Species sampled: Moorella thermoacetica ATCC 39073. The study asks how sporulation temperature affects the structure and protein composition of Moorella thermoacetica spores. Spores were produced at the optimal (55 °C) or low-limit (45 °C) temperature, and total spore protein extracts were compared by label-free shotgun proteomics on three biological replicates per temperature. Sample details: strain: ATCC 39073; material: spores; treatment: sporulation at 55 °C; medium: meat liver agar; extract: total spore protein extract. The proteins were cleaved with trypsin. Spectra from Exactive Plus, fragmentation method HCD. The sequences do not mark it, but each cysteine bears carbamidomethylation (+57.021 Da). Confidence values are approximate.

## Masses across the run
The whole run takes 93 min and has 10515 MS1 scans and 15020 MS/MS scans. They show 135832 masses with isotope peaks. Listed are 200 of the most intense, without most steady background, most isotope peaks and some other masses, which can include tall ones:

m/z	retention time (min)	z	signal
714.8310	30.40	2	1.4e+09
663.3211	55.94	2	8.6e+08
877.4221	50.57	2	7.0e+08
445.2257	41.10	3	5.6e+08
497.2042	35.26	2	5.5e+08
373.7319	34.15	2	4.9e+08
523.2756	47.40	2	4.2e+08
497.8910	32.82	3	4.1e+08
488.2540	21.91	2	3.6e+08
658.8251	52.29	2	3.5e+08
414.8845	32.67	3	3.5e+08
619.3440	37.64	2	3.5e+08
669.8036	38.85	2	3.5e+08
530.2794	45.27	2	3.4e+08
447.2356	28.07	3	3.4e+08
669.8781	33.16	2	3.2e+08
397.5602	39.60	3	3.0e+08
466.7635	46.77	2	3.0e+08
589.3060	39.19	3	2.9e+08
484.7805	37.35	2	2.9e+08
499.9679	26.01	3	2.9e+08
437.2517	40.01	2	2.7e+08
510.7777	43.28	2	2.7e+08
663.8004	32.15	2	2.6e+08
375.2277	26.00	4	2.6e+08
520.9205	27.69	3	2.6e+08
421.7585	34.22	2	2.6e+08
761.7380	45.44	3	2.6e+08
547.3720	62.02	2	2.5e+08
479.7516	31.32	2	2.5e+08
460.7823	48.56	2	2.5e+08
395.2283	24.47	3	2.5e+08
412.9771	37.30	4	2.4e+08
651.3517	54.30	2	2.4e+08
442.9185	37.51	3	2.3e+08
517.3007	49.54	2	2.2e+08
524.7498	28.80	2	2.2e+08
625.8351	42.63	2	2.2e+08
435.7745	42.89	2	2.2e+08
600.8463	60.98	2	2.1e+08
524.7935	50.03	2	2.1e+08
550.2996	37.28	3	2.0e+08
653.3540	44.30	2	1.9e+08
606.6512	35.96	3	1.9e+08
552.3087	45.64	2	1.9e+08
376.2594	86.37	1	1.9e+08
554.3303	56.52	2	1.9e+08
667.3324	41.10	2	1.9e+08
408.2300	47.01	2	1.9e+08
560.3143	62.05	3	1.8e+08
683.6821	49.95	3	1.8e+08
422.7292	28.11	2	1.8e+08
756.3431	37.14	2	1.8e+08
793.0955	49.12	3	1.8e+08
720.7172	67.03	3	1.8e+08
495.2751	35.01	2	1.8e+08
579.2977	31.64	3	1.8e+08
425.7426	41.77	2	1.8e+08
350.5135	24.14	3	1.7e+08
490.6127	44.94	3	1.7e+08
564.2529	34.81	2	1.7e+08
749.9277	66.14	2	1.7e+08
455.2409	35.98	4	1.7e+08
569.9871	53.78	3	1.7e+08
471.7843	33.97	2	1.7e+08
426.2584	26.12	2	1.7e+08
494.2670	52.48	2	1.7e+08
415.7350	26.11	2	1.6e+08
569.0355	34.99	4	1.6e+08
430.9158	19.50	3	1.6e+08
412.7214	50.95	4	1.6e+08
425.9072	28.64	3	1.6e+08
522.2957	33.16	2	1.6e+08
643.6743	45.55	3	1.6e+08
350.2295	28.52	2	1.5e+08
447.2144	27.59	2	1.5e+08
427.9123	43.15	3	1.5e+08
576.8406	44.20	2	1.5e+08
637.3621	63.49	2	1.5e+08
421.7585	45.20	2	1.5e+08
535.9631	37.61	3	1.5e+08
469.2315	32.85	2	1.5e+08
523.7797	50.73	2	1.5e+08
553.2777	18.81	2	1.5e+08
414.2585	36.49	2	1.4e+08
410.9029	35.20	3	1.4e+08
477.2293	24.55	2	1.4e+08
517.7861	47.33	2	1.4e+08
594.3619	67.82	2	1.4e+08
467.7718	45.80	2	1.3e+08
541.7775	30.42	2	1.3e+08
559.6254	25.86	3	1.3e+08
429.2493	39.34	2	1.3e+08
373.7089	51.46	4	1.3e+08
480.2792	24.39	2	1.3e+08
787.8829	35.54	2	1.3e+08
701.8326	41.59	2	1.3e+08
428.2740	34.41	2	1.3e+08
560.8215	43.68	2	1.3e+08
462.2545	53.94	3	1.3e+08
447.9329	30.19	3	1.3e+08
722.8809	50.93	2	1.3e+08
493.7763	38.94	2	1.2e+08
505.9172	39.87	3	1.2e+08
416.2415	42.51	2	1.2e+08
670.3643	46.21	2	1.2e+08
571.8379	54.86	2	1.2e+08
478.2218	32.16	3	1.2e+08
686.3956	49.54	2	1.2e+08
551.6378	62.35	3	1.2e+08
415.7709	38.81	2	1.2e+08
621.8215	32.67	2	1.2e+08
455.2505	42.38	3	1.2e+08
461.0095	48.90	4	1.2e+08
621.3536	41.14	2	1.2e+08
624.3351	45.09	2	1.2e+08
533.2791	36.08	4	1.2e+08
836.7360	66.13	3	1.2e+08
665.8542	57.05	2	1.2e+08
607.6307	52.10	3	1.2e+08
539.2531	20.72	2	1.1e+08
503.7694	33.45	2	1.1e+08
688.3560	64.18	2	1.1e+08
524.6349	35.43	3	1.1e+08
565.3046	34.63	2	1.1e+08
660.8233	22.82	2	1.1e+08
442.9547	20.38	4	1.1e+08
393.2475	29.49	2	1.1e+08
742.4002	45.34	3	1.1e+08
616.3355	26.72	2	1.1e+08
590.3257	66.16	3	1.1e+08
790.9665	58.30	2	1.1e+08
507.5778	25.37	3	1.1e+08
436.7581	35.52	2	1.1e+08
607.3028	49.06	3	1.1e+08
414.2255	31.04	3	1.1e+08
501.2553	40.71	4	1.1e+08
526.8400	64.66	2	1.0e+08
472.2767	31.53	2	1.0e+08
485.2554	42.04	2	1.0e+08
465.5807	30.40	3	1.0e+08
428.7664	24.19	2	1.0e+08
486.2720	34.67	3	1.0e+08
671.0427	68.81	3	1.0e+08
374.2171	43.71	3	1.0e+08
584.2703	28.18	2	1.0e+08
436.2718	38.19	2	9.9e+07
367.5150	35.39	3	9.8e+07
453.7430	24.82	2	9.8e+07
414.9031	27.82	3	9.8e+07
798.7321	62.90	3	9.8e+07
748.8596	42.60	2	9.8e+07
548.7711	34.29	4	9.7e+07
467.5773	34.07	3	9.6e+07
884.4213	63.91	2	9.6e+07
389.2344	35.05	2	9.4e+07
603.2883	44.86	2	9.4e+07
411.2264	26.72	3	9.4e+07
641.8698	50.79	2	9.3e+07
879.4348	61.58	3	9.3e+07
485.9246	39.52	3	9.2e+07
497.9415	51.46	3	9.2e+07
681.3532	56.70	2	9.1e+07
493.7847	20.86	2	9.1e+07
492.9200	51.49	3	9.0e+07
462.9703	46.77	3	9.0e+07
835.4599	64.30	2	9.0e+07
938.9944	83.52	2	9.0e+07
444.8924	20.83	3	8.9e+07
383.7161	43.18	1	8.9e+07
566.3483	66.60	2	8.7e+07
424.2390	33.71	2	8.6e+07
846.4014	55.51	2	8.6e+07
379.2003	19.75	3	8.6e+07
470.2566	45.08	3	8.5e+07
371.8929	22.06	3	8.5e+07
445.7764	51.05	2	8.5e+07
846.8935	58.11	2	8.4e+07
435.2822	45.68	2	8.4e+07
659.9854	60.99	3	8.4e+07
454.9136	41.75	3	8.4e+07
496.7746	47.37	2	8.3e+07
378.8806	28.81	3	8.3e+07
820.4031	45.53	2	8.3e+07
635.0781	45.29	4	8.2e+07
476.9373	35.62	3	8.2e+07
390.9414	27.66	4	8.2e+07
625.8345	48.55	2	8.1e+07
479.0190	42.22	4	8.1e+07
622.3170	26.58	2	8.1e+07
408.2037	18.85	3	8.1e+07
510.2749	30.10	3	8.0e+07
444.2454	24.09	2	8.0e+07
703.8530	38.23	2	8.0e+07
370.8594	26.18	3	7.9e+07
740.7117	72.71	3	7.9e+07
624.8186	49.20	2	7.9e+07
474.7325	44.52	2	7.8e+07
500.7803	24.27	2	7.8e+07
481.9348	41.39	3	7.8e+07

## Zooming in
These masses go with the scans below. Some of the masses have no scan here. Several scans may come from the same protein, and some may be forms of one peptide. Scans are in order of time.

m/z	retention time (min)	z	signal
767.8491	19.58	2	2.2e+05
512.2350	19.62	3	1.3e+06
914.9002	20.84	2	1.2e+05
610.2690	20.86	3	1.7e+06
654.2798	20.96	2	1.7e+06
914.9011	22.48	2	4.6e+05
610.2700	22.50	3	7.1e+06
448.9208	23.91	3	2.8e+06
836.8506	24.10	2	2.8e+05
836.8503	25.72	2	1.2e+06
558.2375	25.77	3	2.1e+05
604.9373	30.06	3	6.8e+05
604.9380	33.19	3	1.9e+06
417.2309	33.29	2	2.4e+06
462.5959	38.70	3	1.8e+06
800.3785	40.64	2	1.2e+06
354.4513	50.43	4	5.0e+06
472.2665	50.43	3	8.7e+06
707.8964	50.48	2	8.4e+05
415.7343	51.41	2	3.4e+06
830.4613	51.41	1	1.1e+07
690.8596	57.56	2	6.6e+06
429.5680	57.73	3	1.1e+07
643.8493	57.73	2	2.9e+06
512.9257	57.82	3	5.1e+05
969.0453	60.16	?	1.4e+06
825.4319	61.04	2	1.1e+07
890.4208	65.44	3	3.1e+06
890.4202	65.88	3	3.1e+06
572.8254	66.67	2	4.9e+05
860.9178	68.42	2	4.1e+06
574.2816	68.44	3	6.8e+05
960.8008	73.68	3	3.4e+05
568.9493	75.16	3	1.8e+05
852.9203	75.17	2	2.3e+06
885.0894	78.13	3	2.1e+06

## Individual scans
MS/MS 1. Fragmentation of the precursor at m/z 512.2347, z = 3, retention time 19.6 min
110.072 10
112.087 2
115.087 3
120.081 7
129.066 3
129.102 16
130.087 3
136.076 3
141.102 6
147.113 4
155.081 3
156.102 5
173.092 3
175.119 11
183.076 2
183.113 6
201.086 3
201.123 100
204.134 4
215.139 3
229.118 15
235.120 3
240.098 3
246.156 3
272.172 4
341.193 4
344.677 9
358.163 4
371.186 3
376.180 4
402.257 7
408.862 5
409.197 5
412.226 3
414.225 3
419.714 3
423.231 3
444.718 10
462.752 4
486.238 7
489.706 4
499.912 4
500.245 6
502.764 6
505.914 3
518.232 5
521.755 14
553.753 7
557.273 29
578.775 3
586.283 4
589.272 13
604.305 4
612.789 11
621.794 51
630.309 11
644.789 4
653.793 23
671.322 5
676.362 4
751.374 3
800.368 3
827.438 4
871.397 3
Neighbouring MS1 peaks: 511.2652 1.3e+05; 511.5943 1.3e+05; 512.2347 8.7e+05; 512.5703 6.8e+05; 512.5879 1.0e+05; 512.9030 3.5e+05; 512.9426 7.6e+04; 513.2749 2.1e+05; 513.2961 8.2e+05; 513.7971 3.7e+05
Assignments:
112.09 → immonium R-NH3
173.09 → internal-EA-CO
175.12 → y1
183.08 → internal-EA-H2O
201.09 → internal-EA
201.12 → a2
229.12 → b2
246.16 → y2
344.68 → y6 2+
358.16 → b3
402.26 → y3
409.20 → y7 2+
444.72 → y8 2+
486.24 → y9-CH4SO 2+
518.23 → y9 2+
521.76 → y10-CH4SO 2+
553.75 → y10 2+
557.27 → y11-CH4SO 2+
589.27 → y11 2+
621.79 → y12-CH4SO 2+
644.79 → y12-H2O 2+
653.79 → y12 2+
671.32 → y6-NH3
800.37 → y7-NH3
871.40 → y8-NH3
Best hit: DIEAAM(+15.99)AEGNDRAR [0.99]

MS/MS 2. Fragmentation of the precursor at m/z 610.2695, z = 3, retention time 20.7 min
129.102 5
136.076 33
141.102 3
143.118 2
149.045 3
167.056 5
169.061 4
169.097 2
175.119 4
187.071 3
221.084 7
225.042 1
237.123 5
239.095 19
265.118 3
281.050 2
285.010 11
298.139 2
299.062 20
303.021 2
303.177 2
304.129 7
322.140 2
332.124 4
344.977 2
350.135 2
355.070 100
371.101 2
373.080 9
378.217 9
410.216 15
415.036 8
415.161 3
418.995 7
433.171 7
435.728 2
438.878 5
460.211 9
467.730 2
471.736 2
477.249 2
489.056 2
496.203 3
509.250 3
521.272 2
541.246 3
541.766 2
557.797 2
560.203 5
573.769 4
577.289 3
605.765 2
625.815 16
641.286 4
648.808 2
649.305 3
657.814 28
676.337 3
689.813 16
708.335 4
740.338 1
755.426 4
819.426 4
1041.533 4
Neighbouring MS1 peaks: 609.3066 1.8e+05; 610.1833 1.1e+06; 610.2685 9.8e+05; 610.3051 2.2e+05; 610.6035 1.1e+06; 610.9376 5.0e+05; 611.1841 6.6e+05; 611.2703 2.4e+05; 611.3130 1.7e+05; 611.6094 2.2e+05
Assignments:
136.08 → immonium Y
169.06 → b2-H2O
175.12 → y1
187.07 → b2
298.14 → internal-PAE
322.14 → a3
332.12 → b3-H2O
350.14 → b3
378.22 → y6-CH4SO 2+
410.22 → y6 2+
433.17 → b4-H2O
435.73 → y7-CH4SO 2+
467.73 → y7 2+
509.25 → y8-CH4SO 2+
541.25 → y8 2+
560.20 → internal-PAEM(+15.99)D
573.77 → y9-CH4SO 2+
605.77 → y9 2+
641.29 → y10 2+
657.81 → y11-CH4SO 2+
689.81 → y11 2+
708.34 → y12-CH4SO 2+
740.34 → y12 2+
755.43 → y6-CH4SO
819.43 → y6
Best hit: EGYTPAEM(+15.99)DQVM(+15.99)NRR [0.99]

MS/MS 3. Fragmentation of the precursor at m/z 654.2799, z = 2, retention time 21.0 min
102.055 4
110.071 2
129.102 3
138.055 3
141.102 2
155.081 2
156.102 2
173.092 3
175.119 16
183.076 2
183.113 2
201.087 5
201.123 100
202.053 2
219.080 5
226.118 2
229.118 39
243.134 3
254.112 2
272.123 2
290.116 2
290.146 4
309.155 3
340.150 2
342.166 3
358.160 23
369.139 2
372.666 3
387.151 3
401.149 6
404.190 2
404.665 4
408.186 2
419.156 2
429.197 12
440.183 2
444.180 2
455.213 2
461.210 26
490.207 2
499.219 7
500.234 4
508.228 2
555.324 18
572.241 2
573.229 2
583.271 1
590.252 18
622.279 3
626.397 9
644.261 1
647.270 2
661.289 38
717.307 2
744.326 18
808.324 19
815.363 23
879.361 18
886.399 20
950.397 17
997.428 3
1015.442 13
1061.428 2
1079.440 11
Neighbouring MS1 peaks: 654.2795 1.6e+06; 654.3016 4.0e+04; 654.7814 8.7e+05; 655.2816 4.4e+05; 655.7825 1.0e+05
Compared with scan 1, the neutral mass is about 227.14 Da lighter. Recurring here: that scan's b2, b3 and y1. Shifted by that mass, divided by the ion's charge: scan 1's y9 2+ to 404.67 (y7 2+ here), y10 2+ to 440.18 (y8 2+ here).
Assignments:
102.06 → immonium E
173.09 → internal-EA-CO
175.12 → y1
183.08 → internal-EA-H2O
201.09 → internal-EA
201.12 → a2
219.08 → internal-AM(+15.99)
229.12 → b2
243.13 → internal-IE
254.11 → internal-EAA-H2O
272.12 → internal-EAA
290.12 → internal-AAM(+15.99)
290.15 → y2
340.15 → b3-H2O
358.16 → b3
372.67 → y7-CH4SO 2+
404.19 → y3
404.67 → y7 2+
408.19 → y8-CH4SO 2+
419.16 → internal-EAAM(+15.99)
429.20 → b4
440.18 → y8 2+
444.18 → y4-NH3
461.21 → y4
500.23 → b5
572.24 → y5-H2O
573.23 → y5-NH3
583.27 → b6-CH4SO
590.25 → y5
622.28 → precursor-CH4SO 2+
644.26 → y6-NH3
647.27 → b6
661.29 → y6
744.33 → y7-CH4SO
808.32 → y7
815.36 → y8-CH4SO
879.36 → y8
886.40 → y9-CH4SO
950.40 → y9
1015.44 → y10-CH4SO
1061.43 → y10-H2O
1079.44 → y10
Best hit: DIEAAM(+15.99)AEGNDR [0.99]

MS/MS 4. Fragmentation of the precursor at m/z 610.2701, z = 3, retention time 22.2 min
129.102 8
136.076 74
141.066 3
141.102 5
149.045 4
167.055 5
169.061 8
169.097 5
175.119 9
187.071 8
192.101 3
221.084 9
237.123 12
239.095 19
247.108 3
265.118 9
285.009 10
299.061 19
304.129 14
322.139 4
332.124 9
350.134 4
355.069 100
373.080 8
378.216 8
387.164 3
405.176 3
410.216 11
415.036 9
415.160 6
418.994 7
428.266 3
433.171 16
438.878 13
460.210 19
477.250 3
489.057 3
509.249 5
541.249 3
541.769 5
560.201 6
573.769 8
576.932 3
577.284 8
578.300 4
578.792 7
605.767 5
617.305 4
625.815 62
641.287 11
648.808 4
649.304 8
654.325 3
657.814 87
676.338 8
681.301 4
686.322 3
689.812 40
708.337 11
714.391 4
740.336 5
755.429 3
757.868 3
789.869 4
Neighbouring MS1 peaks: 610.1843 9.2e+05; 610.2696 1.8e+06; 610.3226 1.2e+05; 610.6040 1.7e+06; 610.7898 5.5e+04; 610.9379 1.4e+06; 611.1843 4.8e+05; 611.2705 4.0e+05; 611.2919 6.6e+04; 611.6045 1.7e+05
Same precursor as scan 2, but 2 min later. Recurring here: scan 2's b3, y1, y6 2+, y8 2+, y9 2+, y10 2+, y11 2+ and y12 2+.
Assignments:
136.08 → immonium Y
169.06 → b2-H2O
175.12 → y1
187.07 → b2
322.14 → a3
332.12 → b3-H2O
350.13 → b3
378.22 → y6-CH4SO 2+
410.22 → y6 2+
433.17 → b4-H2O
509.25 → y8-CH4SO 2+
541.25 → y8 2+
560.20 → internal-PAEM(+15.99)D
573.77 → y9-CH4SO 2+
605.77 → y9 2+
641.29 → y10 2+
657.81 → y11-CH4SO 2+
681.30 → y11-NH3 2+
689.81 → y11 2+
708.34 → y12-CH4SO 2+
740.34 → y12 2+
755.43 → y6-CH4SO
Best hit: EGYTPAEM(+15.99)DQVM(+15.99)NRR [0.99]

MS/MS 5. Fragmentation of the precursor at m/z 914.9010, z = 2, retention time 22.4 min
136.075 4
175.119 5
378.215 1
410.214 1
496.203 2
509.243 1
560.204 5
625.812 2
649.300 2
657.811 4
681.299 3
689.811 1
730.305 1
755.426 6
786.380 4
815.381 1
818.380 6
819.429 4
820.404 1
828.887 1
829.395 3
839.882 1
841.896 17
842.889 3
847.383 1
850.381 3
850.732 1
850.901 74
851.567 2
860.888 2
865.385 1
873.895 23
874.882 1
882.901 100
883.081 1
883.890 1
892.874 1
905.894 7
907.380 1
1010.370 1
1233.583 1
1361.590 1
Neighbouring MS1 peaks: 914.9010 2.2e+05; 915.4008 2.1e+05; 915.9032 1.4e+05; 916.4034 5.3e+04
The same neutral mass as scan 2, in a different charge state, but 2 min later. Shared peaks include that scan's y1, y6 and y11 2+.
Assignments:
136.08 → immonium Y
175.12 → y1
657.81 → y11-CH4SO 2+
681.30 → y11-NH3 2+
689.81 → y11 2+
730.31 → b7-H2O
755.43 → y6-CH4SO
818.38 → y14-CH4SO 2+
819.43 → y6
850.38 → y14 2+
882.90 → precursor-CH4SO 2+
905.89 → precursor-H2O 2+
1010.37 → b9
1361.59 → y11-NH3
Best hit: EGYTPAEM(+15.99)DQVM(+15.99)NRR [0.90]

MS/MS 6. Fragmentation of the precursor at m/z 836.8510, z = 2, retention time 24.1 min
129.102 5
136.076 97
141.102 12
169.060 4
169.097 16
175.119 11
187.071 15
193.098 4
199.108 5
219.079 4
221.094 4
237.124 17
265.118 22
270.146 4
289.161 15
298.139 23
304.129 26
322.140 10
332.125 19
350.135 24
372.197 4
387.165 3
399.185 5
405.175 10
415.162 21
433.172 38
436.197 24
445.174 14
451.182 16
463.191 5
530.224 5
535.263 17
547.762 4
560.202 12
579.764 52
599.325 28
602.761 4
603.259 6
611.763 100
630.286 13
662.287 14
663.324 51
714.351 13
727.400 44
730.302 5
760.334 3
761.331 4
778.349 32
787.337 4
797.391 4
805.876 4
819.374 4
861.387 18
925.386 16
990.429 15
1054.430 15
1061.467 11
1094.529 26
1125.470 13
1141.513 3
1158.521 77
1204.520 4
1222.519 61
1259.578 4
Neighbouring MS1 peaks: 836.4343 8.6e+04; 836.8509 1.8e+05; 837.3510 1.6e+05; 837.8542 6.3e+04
Compared with scan 2, this peptide measures about 156.10 Da lighter. Shared peaks include that scan's b2, b3 and y1. Shifted by that mass, divided by the ion's charge: scan 2's y6 to 663.32 (y5 here), y11 2+ to 611.76 (y10 2+ here), y12 2+ to 662.29 (y11 2+ here).
Assignments:
136.08 → immonium Y
141.10 → internal-PA-CO
169.06 → b2-H2O
169.10 → internal-PA
175.12 → y1
187.07 → b2
193.10 → internal-GY-CO
199.11 → internal-TP
221.09 → internal-GY
237.12 → internal-YT-CO
265.12 → internal-YT
270.15 → internal-TPA
289.16 → y2
298.14 → internal-PAE
322.14 → a3
332.13 → b3-H2O
350.14 → b3
372.20 → y3-CH4SO
399.19 → internal-TPAE
433.17 → b4-H2O
436.20 → y3
445.17 → internal-PAEM(+15.99)
451.18 → b4
530.22 → b5-H2O
535.26 → y4
560.20 → internal-PAEM(+15.99)D
579.76 → y10-CH4SO 2+
599.33 → y5-CH4SO
602.76 → y10-H2O 2+
603.26 → y10-H2O 2+ isotope
611.76 → y10 2+
630.29 → y11-CH4SO 2+
662.29 → y11 2+
663.32 → y5
714.35 → y6-CH4SO
730.30 → b7-H2O
760.33 → y6-H2O
761.33 → y6-NH3
778.35 → y6
861.39 → y7-CH4SO
925.39 → y7
990.43 → y8-CH4SO
1054.43 → y8
1061.47 → y9-CH4SO
1125.47 → y9
1158.52 → y10-CH4SO
1222.52 → y10
Best hit: EGYTPAEM(+15.99)DQVM(+15.99)NR [0.99]

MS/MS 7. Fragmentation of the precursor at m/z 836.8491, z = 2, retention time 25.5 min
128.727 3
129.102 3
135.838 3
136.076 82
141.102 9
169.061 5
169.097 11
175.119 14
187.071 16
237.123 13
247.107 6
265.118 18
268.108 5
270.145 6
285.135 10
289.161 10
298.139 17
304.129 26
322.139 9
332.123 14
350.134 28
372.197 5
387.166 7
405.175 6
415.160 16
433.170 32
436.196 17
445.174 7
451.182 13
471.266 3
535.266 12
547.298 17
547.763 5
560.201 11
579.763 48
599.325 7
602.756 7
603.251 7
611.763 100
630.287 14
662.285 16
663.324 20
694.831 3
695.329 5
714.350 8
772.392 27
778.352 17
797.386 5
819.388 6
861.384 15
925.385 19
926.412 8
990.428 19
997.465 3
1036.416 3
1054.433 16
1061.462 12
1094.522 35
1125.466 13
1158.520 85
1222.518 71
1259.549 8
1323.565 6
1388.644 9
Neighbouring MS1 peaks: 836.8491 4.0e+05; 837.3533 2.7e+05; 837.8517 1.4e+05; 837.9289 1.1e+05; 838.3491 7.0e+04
Same precursor as scan 6. Recurring here: scan 6's y5, y6, y7, y8, y9, y10, y10 2+ and y11 2+.
Assignments:
136.08 → immonium Y
141.10 → internal-PA-CO
169.06 → b2-H2O
169.10 → internal-PA
175.12 → y1
187.07 → b2
237.12 → internal-YT-CO
247.11 → internal-YT-H2O
265.12 → internal-YT
270.15 → internal-TPA
289.16 → y2
298.14 → internal-PAE
322.14 → a3
332.12 → b3-H2O
350.13 → b3
372.20 → y3-CH4SO
433.17 → b4-H2O
436.20 → y3
445.17 → internal-PAEM(+15.99)
451.18 → b4
471.27 → y4-CH4SO
535.27 → y4
560.20 → internal-PAEM(+15.99)D
579.76 → y10-CH4SO 2+
599.33 → y5-CH4SO
602.76 → y10-H2O 2+
603.25 → y10-NH3 2+
611.76 → y10 2+
630.29 → y11-CH4SO 2+
662.29 → y11 2+
663.32 → y5
714.35 → y6-CH4SO
778.35 → y6
861.38 → y7-CH4SO
925.39 → y7
990.43 → y8-CH4SO
1036.42 → y8-H2O
1054.43 → y8
1061.46 → y9-CH4SO
1125.47 → y9
1158.52 → y10-CH4SO
1222.52 → y10
1323.57 → y11
Best hit: EGYTPAEM(+15.99)DQVM(+15.99)NR [0.99]

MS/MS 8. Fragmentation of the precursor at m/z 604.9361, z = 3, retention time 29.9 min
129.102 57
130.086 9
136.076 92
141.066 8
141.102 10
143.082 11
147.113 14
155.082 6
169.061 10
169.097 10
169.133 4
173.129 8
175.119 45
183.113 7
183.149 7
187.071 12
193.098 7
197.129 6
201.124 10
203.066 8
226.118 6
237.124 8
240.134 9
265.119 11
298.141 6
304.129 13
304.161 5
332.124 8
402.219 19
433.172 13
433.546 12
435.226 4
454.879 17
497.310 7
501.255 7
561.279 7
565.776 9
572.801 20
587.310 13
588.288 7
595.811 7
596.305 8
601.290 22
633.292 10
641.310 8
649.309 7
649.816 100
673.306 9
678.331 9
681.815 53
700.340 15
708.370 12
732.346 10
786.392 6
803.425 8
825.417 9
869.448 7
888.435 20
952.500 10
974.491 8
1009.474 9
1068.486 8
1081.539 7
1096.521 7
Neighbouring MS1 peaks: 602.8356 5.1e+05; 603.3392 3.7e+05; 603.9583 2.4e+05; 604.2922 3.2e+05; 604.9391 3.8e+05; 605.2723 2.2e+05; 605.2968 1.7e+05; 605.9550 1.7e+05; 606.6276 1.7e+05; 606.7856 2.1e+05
Compared with scan 2, the neutral mass is about 16.00 Da lighter. The peaks in common include scan 2's b2 and y1. Shifted by that mass, divided by the ion's charge: that scan's y6 to 803.43, y6 2+ to 402.22, y10 2+ to 633.29, y11 2+ to 681.82, y12 2+ to 732.35.
Assignments:
136.08 → immonium Y
169.06 → b2-H2O
175.12 → y1
187.07 → b2
298.14 → internal-PAE
332.12 → b3-H2O
402.22 → y6 2+
433.17 → b4-H2O
601.29 → y10-CH4SO 2+
633.29 → y10 2+
649.82 → y11-CH4SO 2+
673.31 → y11-NH3 2+
681.82 → y11 2+
700.34 → y12-CH4SO 2+
732.35 → y12 2+
803.43 → y6
Best hit: EGYTPAEM(+15.99)DQVMNRR [0.90]

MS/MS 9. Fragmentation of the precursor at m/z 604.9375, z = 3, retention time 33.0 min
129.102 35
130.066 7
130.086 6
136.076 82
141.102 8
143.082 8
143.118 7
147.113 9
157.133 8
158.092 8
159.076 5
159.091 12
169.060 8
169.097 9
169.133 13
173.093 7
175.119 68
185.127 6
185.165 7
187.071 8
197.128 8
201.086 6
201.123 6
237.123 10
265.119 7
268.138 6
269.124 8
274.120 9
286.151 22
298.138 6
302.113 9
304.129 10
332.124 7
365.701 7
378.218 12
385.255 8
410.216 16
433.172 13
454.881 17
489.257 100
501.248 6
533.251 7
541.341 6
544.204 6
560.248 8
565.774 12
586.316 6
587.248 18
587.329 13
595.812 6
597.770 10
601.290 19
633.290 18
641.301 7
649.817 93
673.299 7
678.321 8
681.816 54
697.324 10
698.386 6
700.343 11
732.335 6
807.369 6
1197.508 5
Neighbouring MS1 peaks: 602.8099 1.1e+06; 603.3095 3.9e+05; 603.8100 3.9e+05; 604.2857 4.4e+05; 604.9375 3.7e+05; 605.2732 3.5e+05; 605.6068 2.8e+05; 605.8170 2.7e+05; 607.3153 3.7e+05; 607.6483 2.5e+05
The same precursor as scan 8, but 3 min later. A modification may sit on another residue here, which would move the fragments between the two sites. The peaks in common include that scan's b2, y1, y10 2+, y11 2+ and y12 2+.
Assignments:
136.08 → immonium Y
158.09 → y1-NH3
159.08 → a2
169.06 → b2-H2O
175.12 → y1
187.07 → b2
298.14 → internal-PAE
332.12 → b3-H2O
378.22 → y6-CH4SO 2+
410.22 → y6 2+
433.17 → b4-H2O
501.25 → y8-CH4SO 2+
533.25 → y8 2+
544.20 → internal-PAEMD
565.77 → y9-CH4SO 2+
597.77 → y9 2+
601.29 → y10-CH4SO 2+
633.29 → y10 2+
649.82 → y11-CH4SO 2+
673.30 → y11-NH3 2+
681.82 → y11 2+
700.34 → y12-CH4SO 2+
732.34 → y12 2+
Best hit: EGYTPAEMDQVM(+15.99)NRR [0.90]; alternatively EGYTPAEM(+15.99)DQVMNRR [0.10]
The fragments leave the site open.

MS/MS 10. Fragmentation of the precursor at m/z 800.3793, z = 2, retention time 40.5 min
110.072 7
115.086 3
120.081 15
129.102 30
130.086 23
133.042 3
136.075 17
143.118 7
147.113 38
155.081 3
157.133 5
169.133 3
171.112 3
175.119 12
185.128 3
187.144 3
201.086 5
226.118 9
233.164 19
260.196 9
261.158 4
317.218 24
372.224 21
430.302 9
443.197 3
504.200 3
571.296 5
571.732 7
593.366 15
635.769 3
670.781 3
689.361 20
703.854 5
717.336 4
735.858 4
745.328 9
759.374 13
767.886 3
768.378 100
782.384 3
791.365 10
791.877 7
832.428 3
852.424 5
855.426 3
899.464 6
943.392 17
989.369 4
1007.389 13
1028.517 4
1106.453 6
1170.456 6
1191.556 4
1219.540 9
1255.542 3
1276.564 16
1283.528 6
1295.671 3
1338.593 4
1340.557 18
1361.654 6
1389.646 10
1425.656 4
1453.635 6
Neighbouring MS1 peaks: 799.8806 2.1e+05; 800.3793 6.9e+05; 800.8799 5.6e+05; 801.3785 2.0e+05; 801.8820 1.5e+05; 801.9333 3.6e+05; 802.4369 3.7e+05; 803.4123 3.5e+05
Assignments:
129.10 → y1-H2O
130.09 → y1-NH3
133.04 → immonium C(cam)
136.08 → immonium Y
147.11 → y1
201.09 → b2
260.20 → y2
317.22 → y3
430.30 → y4
504.20 → b8 2+
593.37 → y5
670.78 → b11 2+
703.85 → y12-CH4SO 2+
717.34 → a6
735.86 → y12 2+
745.33 → b6
768.38 → precursor-CH4SO 2+
791.37 → precursor-H2O 2+
855.43 → y7
943.39 → b8-CH4SO
1007.39 → b8
1106.45 → b9-CH4SO
1170.46 → b9
1219.54 → b10-CH4SO
1255.54 → a10
1276.56 → b11-CH4SO
1283.53 → b10
1340.56 → b11
1389.65 → b12-CH4SO
1425.66 → a12
1453.64 → b12
Best hit: EAICRDM(+15.99)DYLGIK [0.99]

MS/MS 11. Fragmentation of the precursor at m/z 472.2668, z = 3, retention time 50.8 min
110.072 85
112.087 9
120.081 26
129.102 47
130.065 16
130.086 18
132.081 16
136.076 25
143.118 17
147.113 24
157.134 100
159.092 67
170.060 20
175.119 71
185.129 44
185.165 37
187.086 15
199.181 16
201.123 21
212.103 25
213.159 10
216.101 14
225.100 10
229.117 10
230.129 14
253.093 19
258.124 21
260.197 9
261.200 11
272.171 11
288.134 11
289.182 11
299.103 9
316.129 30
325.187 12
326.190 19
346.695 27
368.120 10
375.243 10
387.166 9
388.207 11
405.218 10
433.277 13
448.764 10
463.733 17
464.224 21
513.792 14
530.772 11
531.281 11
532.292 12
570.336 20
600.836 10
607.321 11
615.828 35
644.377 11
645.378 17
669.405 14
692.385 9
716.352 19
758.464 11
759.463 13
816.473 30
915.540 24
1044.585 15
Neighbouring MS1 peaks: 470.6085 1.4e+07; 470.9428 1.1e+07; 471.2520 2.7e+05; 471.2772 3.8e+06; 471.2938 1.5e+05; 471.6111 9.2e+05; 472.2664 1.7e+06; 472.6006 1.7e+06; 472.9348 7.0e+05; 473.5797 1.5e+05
Assignments:
110.07 → immonium H
120.08 → immonium F
129.10 → y1-H2O
130.09 → y1-NH3
147.11 → y1
157.13 → a2
159.09 → immonium W
185.13 → b2
201.12 → internal-EV-CO
225.10 → internal-HS
229.12 → internal-EV
230.13 → internal-AW-CO
258.12 → internal-AW
288.13 → internal-WE-CO
316.13 → internal-WE
387.17 → internal-AWE
433.28 → y4
513.79 → y9-H2O 2+
570.34 → y5
607.32 → y10-NH3 2+
669.41 → y6
816.47 → y7
915.54 → y8
1044.59 → y9
Best hit: LAWEVFVHSAKK [0.99]

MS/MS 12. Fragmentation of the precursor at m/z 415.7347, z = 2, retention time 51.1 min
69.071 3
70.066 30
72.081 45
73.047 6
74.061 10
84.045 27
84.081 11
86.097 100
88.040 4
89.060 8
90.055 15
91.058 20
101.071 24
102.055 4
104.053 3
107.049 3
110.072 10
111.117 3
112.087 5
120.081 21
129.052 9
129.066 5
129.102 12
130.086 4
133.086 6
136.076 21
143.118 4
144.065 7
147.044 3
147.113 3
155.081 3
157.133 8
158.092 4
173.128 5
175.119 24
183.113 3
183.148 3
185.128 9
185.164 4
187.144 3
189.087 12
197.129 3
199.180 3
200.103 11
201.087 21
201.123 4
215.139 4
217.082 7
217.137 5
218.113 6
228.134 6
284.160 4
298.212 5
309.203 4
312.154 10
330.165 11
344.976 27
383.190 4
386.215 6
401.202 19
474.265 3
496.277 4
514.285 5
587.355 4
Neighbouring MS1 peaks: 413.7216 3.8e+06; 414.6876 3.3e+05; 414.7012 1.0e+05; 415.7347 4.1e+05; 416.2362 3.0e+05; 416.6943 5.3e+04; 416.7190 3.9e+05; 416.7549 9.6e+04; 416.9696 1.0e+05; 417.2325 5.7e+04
Assignments:
72.08 → immonium V
74.06 → immonium T
84.05 → immonium Q-NH3
86.10 → immonium L/I
88.04 → a1
90.06 → y1
101.07 → immonium Q
189.09 → a2
200.10 → y2-H2O
201.09 → y2-NH3
217.08 → b2
218.11 → y2
298.21 → internal-LAL
312.15 → b3-H2O
330.17 → b3
383.19 → b4-H2O
401.20 → b4
496.28 → b5-H2O
514.29 → b5
Best hit: DTLALVQA [0.99]

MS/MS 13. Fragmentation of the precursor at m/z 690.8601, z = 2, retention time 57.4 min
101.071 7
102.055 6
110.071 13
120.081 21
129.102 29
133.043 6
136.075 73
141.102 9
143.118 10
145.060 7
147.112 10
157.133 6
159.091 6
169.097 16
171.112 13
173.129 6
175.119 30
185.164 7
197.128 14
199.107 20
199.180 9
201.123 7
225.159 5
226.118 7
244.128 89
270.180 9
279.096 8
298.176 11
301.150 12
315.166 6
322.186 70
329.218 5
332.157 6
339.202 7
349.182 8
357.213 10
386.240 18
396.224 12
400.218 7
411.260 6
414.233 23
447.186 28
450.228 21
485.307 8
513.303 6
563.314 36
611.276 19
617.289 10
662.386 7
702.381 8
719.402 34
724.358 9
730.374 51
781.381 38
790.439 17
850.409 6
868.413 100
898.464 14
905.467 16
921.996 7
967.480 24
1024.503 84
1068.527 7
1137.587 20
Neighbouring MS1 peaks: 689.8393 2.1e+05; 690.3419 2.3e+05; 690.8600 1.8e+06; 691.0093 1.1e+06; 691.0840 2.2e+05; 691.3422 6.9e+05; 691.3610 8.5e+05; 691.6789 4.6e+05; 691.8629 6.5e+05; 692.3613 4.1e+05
Assignments:
120.08 → immonium F
143.12 → internal-LG-CO
145.06 → b2
171.11 → internal-LG
173.13 → internal-LS-CO
175.12 → y1
201.12 → internal-LS
226.12 → b3-H2O
244.13 → b3
270.18 → internal-GVL
301.15 → internal-GVSG
322.19 → y2
329.22 → a4
339.20 → b4-H2O
357.21 → b4
386.24 → a5
396.22 → b5-H2O
414.23 → b5
485.31 → a6
513.30 → b6
611.28 → y5
724.36 → y6
781.38 → y7
850.41 → y8-H2O
868.41 → y8
967.48 → y9
1024.50 → y10
1137.59 → y11
Best hit: SGVLGVSGLSSDFR [0.50]; alternatively SGVLGVSGISSDFR [0.50]
Mass alone cannot separate the I and L versions.

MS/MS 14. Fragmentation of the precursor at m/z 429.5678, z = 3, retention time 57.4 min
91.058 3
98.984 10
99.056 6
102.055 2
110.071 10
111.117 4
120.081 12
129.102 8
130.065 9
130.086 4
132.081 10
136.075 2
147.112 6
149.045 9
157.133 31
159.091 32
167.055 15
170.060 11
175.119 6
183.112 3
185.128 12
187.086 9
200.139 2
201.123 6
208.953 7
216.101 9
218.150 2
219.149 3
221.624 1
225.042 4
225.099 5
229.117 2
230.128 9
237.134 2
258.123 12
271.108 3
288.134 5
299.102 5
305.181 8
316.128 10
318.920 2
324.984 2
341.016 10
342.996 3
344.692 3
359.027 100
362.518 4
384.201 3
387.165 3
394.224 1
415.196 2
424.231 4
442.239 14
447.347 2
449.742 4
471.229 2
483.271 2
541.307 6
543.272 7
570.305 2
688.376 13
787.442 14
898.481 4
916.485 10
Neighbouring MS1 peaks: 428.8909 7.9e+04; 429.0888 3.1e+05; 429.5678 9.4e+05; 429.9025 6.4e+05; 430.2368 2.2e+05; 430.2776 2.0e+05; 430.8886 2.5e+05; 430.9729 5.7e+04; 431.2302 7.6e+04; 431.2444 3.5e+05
Relative to scan 11, this peptide measures about 128.10 Da lighter. The peaks in common include that scan's b2 and y1. Shifted by that mass: scan 11's y4 to 305.18 (y3 here), y5 to 442.24 (y4 here), y6 to 541.31 (y5 here), y7 to 688.38 (y6 here), y8 to 787.44 (y7 here).
Assignments:
102.06 → immonium E
110.07 → immonium H
120.08 → immonium F
129.10 → y1-H2O
130.09 → y1-NH3
147.11 → y1
157.13 → a2
159.09 → immonium W
185.13 → b2
200.14 → y2-H2O
201.12 → y2-NH3
218.15 → y2
221.62 → y4 2+
305.18 → y3
344.69 → y6 2+
384.20 → internal-FVH
387.17 → internal-AWE
394.22 → y7 2+
415.20 → internal-WEV
424.23 → y4-H2O
442.24 → y4
449.74 → y8-H2O 2+
483.27 → internal-VFVH
541.31 → y5
543.27 → y9-NH3 2+
688.38 → y6
787.44 → y7
898.48 → y8-H2O
916.49 → y8
Best hit: LAWEVFVHSAK [0.99]

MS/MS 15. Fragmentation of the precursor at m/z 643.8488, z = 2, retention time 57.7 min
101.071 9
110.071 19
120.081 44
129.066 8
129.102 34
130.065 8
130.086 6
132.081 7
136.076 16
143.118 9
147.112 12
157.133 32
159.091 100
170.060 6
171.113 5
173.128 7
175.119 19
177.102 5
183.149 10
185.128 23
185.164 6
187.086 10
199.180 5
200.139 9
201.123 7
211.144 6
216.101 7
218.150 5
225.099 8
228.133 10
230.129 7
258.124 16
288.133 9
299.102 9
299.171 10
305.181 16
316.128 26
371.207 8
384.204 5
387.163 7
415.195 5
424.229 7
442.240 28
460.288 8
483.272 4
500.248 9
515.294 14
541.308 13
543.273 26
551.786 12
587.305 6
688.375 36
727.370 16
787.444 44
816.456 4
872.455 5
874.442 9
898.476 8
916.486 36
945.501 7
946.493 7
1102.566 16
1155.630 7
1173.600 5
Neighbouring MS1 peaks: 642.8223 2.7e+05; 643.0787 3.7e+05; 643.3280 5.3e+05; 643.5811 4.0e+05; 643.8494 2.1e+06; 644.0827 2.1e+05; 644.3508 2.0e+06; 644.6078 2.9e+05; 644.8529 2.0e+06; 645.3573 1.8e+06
Same neutral mass as scan 14, in a different charge state and at about the same time. Recurring here: that scan's y1, y2, y3, y4, y5, y6, y7 and y8.
Assignments:
110.07 → immonium H
120.08 → immonium F
129.10 → y1-H2O
130.09 → y1-NH3
147.11 → y1
157.13 → a2
159.09 → immonium W
185.13 → b2
200.14 → y2-H2O
201.12 → y2-NH3
218.15 → y2
225.10 → internal-HS
230.13 → internal-AW-CO
258.12 → internal-AW
288.13 → internal-WE-CO
305.18 → y3
316.13 → internal-WE
371.21 → b3
384.20 → internal-FVH
387.16 → internal-AWE
415.20 → internal-WEV
424.23 → y4-H2O
442.24 → y4
483.27 → internal-VFVH
500.25 → b4
541.31 → y5
543.27 → y9-NH3 2+
551.79 → y9 2+
587.31 → y10 2+
688.38 → y6
787.44 → y7
898.48 → y8-H2O
916.49 → y8
1102.57 → y9
1173.60 → y10
Best hit: LAWEVFVHSAK [0.99]

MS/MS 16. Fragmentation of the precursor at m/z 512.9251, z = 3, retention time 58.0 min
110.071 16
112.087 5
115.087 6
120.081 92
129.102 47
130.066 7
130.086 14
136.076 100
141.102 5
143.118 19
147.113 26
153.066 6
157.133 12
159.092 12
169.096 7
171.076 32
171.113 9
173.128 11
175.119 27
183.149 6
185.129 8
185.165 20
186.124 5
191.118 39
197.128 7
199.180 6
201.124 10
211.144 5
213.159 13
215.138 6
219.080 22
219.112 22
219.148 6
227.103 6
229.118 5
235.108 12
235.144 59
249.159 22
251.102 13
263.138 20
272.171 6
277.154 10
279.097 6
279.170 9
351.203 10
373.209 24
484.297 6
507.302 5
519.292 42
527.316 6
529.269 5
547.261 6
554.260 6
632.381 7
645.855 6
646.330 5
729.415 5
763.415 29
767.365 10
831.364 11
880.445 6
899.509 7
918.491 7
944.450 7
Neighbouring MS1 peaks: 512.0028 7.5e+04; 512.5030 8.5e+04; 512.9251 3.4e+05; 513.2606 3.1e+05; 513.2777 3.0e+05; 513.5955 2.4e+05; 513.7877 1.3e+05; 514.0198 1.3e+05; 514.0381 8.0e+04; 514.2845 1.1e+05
Assignments:
129.10 → y1-H2O
130.07 → y2-NH3 2+
130.09 → y1-NH3
136.08 → immonium Y
147.11 → y1
219.08 → a2
373.21 → y3
645.86 → y11 2+
729.42 → y6
899.51 → y8
Best hit: DMDYLGIKIDPEK [0.90]
Probable co-eluting peptide: YVMLPAFGK, 2+, precursor 513.28. Ions: b2 263.14, y3 351.20, y5 519.29, y6 632.38, y7 763.42

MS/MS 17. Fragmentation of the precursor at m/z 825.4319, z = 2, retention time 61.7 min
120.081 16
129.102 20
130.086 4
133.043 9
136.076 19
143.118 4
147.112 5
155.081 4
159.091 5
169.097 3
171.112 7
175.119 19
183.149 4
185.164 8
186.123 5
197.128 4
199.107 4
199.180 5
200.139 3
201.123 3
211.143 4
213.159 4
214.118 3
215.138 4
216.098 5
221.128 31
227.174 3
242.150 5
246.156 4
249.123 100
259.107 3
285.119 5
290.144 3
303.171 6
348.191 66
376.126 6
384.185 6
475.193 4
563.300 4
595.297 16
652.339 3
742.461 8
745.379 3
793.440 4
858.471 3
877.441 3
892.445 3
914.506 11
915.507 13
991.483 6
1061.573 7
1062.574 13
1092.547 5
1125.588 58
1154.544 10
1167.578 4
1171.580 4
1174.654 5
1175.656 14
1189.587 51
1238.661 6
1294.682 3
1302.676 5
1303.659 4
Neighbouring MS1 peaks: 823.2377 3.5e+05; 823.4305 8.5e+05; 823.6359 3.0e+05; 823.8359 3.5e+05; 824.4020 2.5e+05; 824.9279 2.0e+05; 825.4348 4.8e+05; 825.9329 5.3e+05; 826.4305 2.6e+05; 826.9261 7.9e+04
Assignments:
120.08 → immonium F
171.11 → internal-PT-CO
175.12 → y1
183.15 → internal-IP-CO
185.16 → internal-VI-CO
199.11 → internal-PT
211.14 → internal-IP
213.16 → internal-VI
216.10 → internal-TN
221.13 → a2
246.16 → y2
249.12 → b2
348.19 → b3
563.30 → y10-CH4SO 2+
595.30 → y10 2+
877.44 → y7
991.48 → y8
1125.59 → y10-CH4SO
1171.58 → y10-H2O
1189.59 → y10
1302.68 → y11
Best hit: TFVIPTNEELM(+15.99)IAR [0.99]

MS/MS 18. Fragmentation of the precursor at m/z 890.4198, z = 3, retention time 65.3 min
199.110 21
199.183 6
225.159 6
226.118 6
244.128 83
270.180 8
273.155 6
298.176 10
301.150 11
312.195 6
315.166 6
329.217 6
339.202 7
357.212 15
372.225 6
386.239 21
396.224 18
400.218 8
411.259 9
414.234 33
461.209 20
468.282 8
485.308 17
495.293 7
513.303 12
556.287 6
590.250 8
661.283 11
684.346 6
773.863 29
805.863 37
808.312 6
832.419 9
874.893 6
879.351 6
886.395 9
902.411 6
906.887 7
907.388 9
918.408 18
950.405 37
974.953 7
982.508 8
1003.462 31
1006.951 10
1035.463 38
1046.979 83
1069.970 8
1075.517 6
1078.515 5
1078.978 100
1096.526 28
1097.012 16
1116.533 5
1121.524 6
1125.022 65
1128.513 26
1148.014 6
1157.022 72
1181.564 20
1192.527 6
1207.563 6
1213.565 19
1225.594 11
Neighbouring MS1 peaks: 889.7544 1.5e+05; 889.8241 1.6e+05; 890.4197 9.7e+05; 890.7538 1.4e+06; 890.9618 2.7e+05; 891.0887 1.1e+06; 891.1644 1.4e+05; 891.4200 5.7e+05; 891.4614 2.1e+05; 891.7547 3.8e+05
Relative to scan 3, this peptide measures about 1361.69 Da heavier. Shared peaks include that scan's y4, y5, y6, y8 and y9.
Assignments:
226.12 → b3-H2O
244.13 → b3
270.18 → internal-GVL
301.15 → internal-GVSG
329.22 → a4
339.20 → b4-H2O
357.21 → b4
386.24 → a5
396.22 → b5-H2O
414.23 → b5
461.21 → y4
485.31 → a6
495.29 → b6-H2O
513.30 → b6
590.25 → y5
661.28 → y6
773.86 → y14-CH4SO 2+
805.86 → y14 2+
874.89 → y16-CH4SO 2+
879.35 → y8
886.40 → y9-CH4SO
906.89 → y16 2+
907.39 → y16 2+ isotope
950.41 → y9
974.95 → y18-CH4SO 2+
1003.46 → y19-CH4SO 2+
1006.95 → y18 2+
1035.46 → y19 2+
1046.98 → y20-CH4SO 2+
1069.97 → y20-H2O 2+
1078.98 → y20 2+
1125.02 → b23-NH3 2+
1128.51 → y21 2+
1148.01 → y22-H2O 2+
1157.02 → y22 2+
1181.56 → y23-CH4SO 2+
1192.53 → y11
1213.57 → y23 2+
Best hit: SGVLGVSGLSSDFRDIEAAM(+15.99)AEGNDR [0.99]

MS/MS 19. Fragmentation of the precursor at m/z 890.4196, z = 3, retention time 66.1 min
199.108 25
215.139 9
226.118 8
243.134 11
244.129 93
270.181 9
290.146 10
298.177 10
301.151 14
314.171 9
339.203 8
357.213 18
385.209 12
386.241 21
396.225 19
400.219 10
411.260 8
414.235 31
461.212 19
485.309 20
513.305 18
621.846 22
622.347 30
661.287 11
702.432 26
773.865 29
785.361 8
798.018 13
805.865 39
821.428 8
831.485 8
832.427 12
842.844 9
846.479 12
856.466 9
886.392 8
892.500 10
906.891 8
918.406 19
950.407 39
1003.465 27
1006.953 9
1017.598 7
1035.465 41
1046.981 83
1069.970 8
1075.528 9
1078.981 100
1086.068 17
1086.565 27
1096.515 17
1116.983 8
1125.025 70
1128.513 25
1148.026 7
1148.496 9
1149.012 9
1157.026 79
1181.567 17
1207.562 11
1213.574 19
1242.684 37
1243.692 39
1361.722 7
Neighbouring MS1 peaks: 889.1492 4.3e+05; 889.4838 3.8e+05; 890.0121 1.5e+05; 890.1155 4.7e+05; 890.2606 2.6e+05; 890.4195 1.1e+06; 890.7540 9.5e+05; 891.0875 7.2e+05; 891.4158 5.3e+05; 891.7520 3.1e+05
The same precursor as scan 18. Recurring here: scan 18's y14 2+, y16 2+, y18 2+, y19 2+, y20 2+, y21 2+, y22 2+ and y23 2+.
Assignments:
215.14 → internal-IE-CO
226.12 → b3-H2O
243.13 → internal-IE
244.13 → b3
270.18 → internal-GVL
290.15 → y2
301.15 → internal-GVSG
314.17 → internal-IEA
339.20 → b4-H2O
357.21 → b4
385.21 → internal-IEAA
386.24 → a5
396.23 → b5-H2O
414.24 → b5
461.21 → y4
485.31 → a6
513.31 → b6
661.29 → y6
773.87 → y14-CH4SO 2+
805.87 → y14 2+
906.89 → y16 2+
950.41 → y9
1003.47 → y19-CH4SO 2+
1006.95 → y18 2+
1035.47 → y19 2+
1046.98 → y20-CH4SO 2+
1069.97 → y20-H2O 2+
1078.98 → y20 2+
1096.52 → b22-NH3 2+
1125.03 → b23-NH3 2+
1128.51 → y21 2+
1148.03 → y22-H2O 2+
1157.03 → y22 2+
1181.57 → y23-CH4SO 2+
1213.57 → y23 2+
Best hit: SGVLGVSGLSSDFRDIEAAM(+15.99)AEGNDR [0.90]

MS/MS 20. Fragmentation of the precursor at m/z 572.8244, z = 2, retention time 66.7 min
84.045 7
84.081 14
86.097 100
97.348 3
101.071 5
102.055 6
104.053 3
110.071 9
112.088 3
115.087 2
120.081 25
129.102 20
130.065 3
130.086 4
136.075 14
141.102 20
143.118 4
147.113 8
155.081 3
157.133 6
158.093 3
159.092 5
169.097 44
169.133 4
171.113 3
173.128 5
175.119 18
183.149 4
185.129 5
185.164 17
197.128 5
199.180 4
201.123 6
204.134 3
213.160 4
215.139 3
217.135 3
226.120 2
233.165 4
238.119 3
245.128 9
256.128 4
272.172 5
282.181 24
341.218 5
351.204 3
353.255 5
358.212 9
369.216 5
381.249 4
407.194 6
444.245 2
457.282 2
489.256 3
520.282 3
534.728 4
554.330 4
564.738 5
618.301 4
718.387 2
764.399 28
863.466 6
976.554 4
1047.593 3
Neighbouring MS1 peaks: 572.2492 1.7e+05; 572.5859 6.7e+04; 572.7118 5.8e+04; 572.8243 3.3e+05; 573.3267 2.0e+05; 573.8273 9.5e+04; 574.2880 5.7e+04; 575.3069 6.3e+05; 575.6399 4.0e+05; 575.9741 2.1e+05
Assignments:
84.05 → immonium E-H2O
84.08 → immonium K-NH3
86.10 → immonium L/I
102.06 → immonium E
104.05 → immonium M
120.08 → immonium F
129.10 → y1-H2O
130.09 → y1-NH3
141.10 → a2
147.11 → y1
157.13 → internal-AI-CO
169.10 → b2
169.13 → internal-VP-CO
185.13 → internal-AI
185.16 → internal-IV-CO
197.13 → internal-VP
213.16 → internal-IV
217.14 → internal-PF-CO
245.13 → internal-PF
282.18 → b3
353.26 → a4
358.21 → internal-PFL
381.25 → b4
407.19 → y3
457.28 → internal-IVPF
520.28 → y4
764.40 → y6
863.47 → y7
976.55 → y8
1047.59 → y9
Best hit: PAIVPFLMEK [0.99]

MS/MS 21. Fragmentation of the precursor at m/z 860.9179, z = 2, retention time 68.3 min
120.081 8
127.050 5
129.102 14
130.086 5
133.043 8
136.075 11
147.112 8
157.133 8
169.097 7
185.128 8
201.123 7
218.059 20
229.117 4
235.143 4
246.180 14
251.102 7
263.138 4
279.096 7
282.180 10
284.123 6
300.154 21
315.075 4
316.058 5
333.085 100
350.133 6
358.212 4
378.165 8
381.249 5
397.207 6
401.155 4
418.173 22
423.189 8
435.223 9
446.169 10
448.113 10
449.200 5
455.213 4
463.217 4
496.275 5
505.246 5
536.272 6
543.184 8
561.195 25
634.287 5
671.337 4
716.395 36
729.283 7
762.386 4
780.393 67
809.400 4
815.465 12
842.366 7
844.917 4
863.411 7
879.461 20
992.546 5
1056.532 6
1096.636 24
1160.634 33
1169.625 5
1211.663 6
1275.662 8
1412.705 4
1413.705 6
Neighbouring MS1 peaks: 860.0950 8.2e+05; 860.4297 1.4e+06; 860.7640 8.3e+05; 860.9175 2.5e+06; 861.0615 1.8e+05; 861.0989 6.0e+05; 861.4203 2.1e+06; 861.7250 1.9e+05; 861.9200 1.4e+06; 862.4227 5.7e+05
Assignments:
120.08 → immonium F
129.10 → y1-H2O
130.09 → y1-NH3
133.04 → a1
147.11 → y1
157.13 → internal-AI-CO
169.10 → internal-PA
185.13 → internal-AI
201.12 → internal-DI-CO
218.06 → b2
229.12 → internal-DI
282.18 → internal-PAI
284.12 → internal-DPA
315.08 → b3-H2O
333.09 → b3
358.21 → internal-PFL
381.25 → internal-PAIV
397.21 → internal-IDPA
418.17 → a4
423.19 → y3
446.17 → b4
505.25 → internal-PFLM(+15.99)
536.27 → y4
543.18 → b5-H2O
561.20 → b5
634.29 → internal-PFLM(+15.99)E
716.40 → y6-CH4SO
729.28 → b7
762.39 → y6-H2O
780.39 → y6
815.47 → y7-CH4SO
842.37 → b8
879.46 → y7
992.55 → y8
1096.64 → y10-CH4SO
1160.63 → y10
1211.66 → y11-CH4SO
1275.66 → y11
Best hit: CGDIDPAIVPFLM(+15.99)EK [0.99]

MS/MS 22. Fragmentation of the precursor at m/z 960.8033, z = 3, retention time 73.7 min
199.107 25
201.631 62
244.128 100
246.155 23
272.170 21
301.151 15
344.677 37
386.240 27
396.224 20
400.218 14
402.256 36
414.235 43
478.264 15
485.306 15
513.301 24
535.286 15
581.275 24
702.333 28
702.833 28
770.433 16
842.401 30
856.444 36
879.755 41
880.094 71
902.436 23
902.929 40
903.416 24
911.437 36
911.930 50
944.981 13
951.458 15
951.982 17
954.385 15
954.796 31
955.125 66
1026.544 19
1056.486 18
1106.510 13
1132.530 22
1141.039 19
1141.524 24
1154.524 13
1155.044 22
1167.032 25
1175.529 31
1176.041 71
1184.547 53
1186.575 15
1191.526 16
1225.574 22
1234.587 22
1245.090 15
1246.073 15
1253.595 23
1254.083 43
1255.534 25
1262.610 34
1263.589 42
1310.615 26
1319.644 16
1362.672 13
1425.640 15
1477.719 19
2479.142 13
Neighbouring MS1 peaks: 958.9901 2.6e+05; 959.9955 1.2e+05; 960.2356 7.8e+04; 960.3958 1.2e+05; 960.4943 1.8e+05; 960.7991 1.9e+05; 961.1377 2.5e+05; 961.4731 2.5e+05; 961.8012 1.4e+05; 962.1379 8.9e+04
Against scan 18, this peptide measures about 211.15 Da heavier. The peaks in common include scan 18's b3, b5 and b6. Moved by the same mass, divided by the ion's charge: that scan's y14 2+ to 911.44 (y16 2+ here), y19 2+ to 1141.04 (y21 2+ here), y20 2+ to 1184.55 (y22 2+ here), y22 2+ to 1262.61 (y24 2+ here).
Assignments:
201.63 → y3 2+
244.13 → b3
246.16 → y2
301.15 → internal-GVSG
344.68 → y6 2+
386.24 → a5
396.22 → b5-H2O
402.26 → y3
414.24 → b5
485.31 → a6
513.30 → b6
581.28 → y11 2+
702.33 → y13 2+
702.83 → y13 2+ isotope
770.43 → b9
879.76 → y25 3+
880.09 → y25 3+ isotope
902.44 → y16-H2O 2+
902.93 → y16-NH3 2+
911.44 → y16 2+
954.80 → precursor-H2O 3+
955.13 → precursor-NH3 3+
1132.53 → y21-NH3 2+
1141.04 → y21 2+
1175.53 → y22-H2O 2+
1176.04 → y22-NH3 2+
1184.55 → y22 2+
1225.57 → y23-NH3 2+
1253.60 → y24-H2O 2+
1254.08 → y24-NH3 2+
1262.61 → y24 2+
1310.62 → y25-NH3 2+
1477.72 → b15
2479.14 → b25
Best hit: SGVLGVSGLSSDFRDIEAAMAEGNDRAR [0.90]

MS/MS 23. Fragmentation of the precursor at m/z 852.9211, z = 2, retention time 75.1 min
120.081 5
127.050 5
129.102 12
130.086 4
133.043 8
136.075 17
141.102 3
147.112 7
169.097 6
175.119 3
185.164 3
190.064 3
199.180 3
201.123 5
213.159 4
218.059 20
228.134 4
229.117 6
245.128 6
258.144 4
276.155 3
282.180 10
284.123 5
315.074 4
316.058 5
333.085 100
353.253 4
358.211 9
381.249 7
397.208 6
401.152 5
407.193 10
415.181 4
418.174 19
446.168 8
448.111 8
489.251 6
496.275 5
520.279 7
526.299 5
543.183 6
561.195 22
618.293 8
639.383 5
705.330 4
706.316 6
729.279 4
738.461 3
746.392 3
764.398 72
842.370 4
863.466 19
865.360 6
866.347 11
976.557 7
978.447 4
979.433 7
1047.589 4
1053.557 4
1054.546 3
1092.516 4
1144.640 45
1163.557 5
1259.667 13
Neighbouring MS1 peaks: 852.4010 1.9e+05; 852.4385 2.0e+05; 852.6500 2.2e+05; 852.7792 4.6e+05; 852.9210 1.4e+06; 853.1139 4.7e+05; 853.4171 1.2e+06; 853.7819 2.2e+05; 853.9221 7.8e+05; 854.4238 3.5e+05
Against scan 21, this peptide measures about 15.99 Da lighter. Recurring here: that scan's b2, b3, b4, b5, b7, b8 and y1. Shifted by that mass: that scan's y3 to 407.19, y4 to 520.28, y6 to 764.40, y7 to 863.47, y8 to 976.56.
Assignments:
120.08 → immonium F
129.10 → y1-H2O
130.09 → y1-NH3
133.04 → a1
141.10 → internal-PA-CO
147.11 → y1
169.10 → internal-PA
185.16 → internal-IV-CO
190.06 → a2
201.12 → internal-DI-CO
213.16 → internal-IV
218.06 → b2
229.12 → internal-DI
245.13 → internal-PF
258.14 → y2-H2O
276.16 → y2
282.18 → internal-PAI
284.12 → internal-DPA
315.07 → b3-H2O
333.09 → b3
358.21 → internal-PFL
381.25 → internal-PAIV
397.21 → internal-IDPA
407.19 → y3
418.17 → a4
446.17 → b4
489.25 → internal-PFLM
520.28 → y4
543.18 → b5-H2O
561.20 → b5
618.29 → internal-PFLME
729.28 → b7
746.39 → y6-H2O
764.40 → y6
842.37 → b8
863.47 → y7
976.56 → y8
1047.59 → y9
1144.64 → y10
1259.67 → y11
Best hit: CGDIDPAIVPFLMEK [0.99]

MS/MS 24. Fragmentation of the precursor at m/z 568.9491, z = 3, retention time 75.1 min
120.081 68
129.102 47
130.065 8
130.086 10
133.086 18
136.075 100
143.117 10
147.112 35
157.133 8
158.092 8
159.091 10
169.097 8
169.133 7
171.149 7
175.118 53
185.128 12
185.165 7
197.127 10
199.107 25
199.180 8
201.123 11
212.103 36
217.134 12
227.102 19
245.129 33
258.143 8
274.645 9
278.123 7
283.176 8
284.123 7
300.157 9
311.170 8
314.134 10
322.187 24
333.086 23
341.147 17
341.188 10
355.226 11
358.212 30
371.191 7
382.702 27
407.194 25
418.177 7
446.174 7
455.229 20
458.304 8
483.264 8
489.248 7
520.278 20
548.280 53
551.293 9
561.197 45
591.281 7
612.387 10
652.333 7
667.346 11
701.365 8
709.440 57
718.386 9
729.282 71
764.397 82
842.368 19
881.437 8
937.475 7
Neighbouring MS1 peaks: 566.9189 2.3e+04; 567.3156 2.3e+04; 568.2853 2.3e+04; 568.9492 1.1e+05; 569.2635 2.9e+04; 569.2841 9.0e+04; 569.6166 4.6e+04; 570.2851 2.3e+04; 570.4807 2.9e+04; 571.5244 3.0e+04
The same neutral mass as scan 23, at another charge and at about the same time. The peaks in common include scan 23's b3, b5, b7, b8, y1, y3, y4 and y6.
Assignments:
120.08 → immonium F
129.10 → y1-H2O
130.09 → y1-NH3
147.11 → y1
258.14 → y2-H2O
284.12 → internal-DPA
333.09 → b3
358.21 → internal-PFL
382.70 → y6 2+
407.19 → y3
489.25 → internal-PFLM
520.28 → y4
561.20 → b5
667.35 → y5
729.28 → b7
764.40 → y6
842.37 → b8
Best hit: CGDIDPAIVPFLMEK [0.99]

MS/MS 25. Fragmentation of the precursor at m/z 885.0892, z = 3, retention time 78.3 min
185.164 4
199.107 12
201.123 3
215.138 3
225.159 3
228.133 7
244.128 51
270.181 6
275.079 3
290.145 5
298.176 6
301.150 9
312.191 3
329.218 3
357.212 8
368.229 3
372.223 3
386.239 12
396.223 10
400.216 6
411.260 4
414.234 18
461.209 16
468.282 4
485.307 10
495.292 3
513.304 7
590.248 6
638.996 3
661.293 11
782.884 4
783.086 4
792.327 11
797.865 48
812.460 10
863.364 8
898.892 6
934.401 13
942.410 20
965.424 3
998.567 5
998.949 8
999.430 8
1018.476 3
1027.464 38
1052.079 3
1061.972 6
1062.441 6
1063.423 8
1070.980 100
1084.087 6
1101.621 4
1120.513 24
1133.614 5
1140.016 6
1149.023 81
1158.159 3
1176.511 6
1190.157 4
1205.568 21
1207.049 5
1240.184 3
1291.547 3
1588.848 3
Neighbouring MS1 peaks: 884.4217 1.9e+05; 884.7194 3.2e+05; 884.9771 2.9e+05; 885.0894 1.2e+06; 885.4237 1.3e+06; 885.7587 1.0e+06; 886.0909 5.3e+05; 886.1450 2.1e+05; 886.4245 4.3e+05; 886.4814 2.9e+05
Against scan 19, the neutral mass is about 15.99 Da lighter. The peaks in common include scan 19's b3, b4, b5, b6, y2, y4 and y6. Moved by the same mass, divided by the ion's charge: that scan's y9 to 934.40, y14 2+ to 797.87, y16 2+ to 898.89, y18 2+ to 998.95, y19 2+ to 1027.46.
Assignments:
201.12 → internal-LS
244.13 → b3
270.18 → internal-GVL
290.15 → y2
301.15 → internal-GVSG
329.22 → a4
357.21 → b4
386.24 → a5
396.22 → b5-H2O
414.23 → b5
461.21 → y4
485.31 → a6
495.29 → b6-H2O
513.30 → b6
590.25 → y5
661.29 → y6
792.33 → y7
797.87 → y14 2+
863.36 → y8
898.89 → y16 2+
934.40 → y9
942.41 → y17 2+
998.95 → y18 2+
1027.46 → y19 2+
1061.97 → y20-H2O 2+
1070.98 → y20 2+
1120.51 → y21 2+
1140.02 → y22-H2O 2+
1149.02 → y22 2+
1205.57 → y23 2+
1291.55 → y12
Best hit: SGVLGVSGLSSDFRDIEAAMAEGNDR [0.99]

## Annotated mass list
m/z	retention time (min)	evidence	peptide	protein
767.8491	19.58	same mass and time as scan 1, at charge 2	DIEAAM(+15.99)AEGNDRAR	ackA
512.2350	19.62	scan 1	DIEAAM(+15.99)AEGNDRAR	ackA
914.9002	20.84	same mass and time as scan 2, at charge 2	EGYTPAEM(+15.99)DQVM(+15.99)NRR	ackA
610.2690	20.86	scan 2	EGYTPAEM(+15.99)DQVM(+15.99)NRR	ackA
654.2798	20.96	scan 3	DIEAAM(+15.99)AEGNDR	ackA
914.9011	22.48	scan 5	EGYTPAEM(+15.99)DQVM(+15.99)NRR	ackA
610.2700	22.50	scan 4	EGYTPAEM(+15.99)DQVM(+15.99)NRR	ackA
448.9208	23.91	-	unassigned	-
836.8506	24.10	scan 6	EGYTPAEM(+15.99)DQVM(+15.99)NR	ackA
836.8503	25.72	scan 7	EGYTPAEM(+15.99)DQVM(+15.99)NR	ackA
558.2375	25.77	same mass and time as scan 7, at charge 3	EGYTPAEM(+15.99)DQVM(+15.99)NR	ackA
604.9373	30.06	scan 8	EGYTPAEM(+15.99)DQVMNRR	ackA
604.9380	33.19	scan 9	EGYTPAEMDQVM(+15.99)NRR (site uncertain)	ackA
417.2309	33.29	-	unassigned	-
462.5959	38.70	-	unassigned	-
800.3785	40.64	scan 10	EAICRDM(+15.99)DYLGIK	ackA
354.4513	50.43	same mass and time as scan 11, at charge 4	LAWEVFVHSAKK	ackA
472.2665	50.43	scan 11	LAWEVFVHSAKK	ackA
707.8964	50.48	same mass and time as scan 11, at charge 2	LAWEVFVHSAKK	ackA
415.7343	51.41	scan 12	DTLALVQA	ackA
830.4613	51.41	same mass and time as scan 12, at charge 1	DTLALVQA	ackA
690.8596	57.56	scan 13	SGVLGVSGLSSDFR (I or L uncertain)	ackA
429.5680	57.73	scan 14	LAWEVFVHSAK	ackA
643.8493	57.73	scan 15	LAWEVFVHSAK	ackA
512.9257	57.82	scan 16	DMDYLGIKIDPEK	ackA
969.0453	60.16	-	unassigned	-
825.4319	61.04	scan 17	TFVIPTNEELM(+15.99)IAR	ackA
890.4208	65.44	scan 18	SGVLGVSGLSSDFRDIEAAM(+15.99)AEGNDR	ackA
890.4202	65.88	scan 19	SGVLGVSGLSSDFRDIEAAM(+15.99)AEGNDR	ackA
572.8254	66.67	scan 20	PAIVPFLMEK	ackA
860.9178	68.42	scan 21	CGDIDPAIVPFLM(+15.99)EK	ackA
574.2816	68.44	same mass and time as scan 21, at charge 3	CGDIDPAIVPFLM(+15.99)EK	ackA
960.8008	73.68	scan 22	SGVLGVSGLSSDFRDIEAAMAEGNDRAR	ackA
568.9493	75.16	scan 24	CGDIDPAIVPFLMEK	ackA
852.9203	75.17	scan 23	CGDIDPAIVPFLMEK	ackA
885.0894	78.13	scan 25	SGVLGVSGLSSDFRDIEAAMAEGNDR	ackA

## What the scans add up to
- Scans 1, 2, 3, 4, 5, 6, 7, 8, 9, 10, 11, 12, 13, 14, 15, 16, 17, 18, 19, 20, 21, 22, 23, 24 and 25: 15 peptides of Acetate kinase (ackA, Q2RJY3). These scans cover residues 241-310, 340-357 and 376-397 of its 397 residues.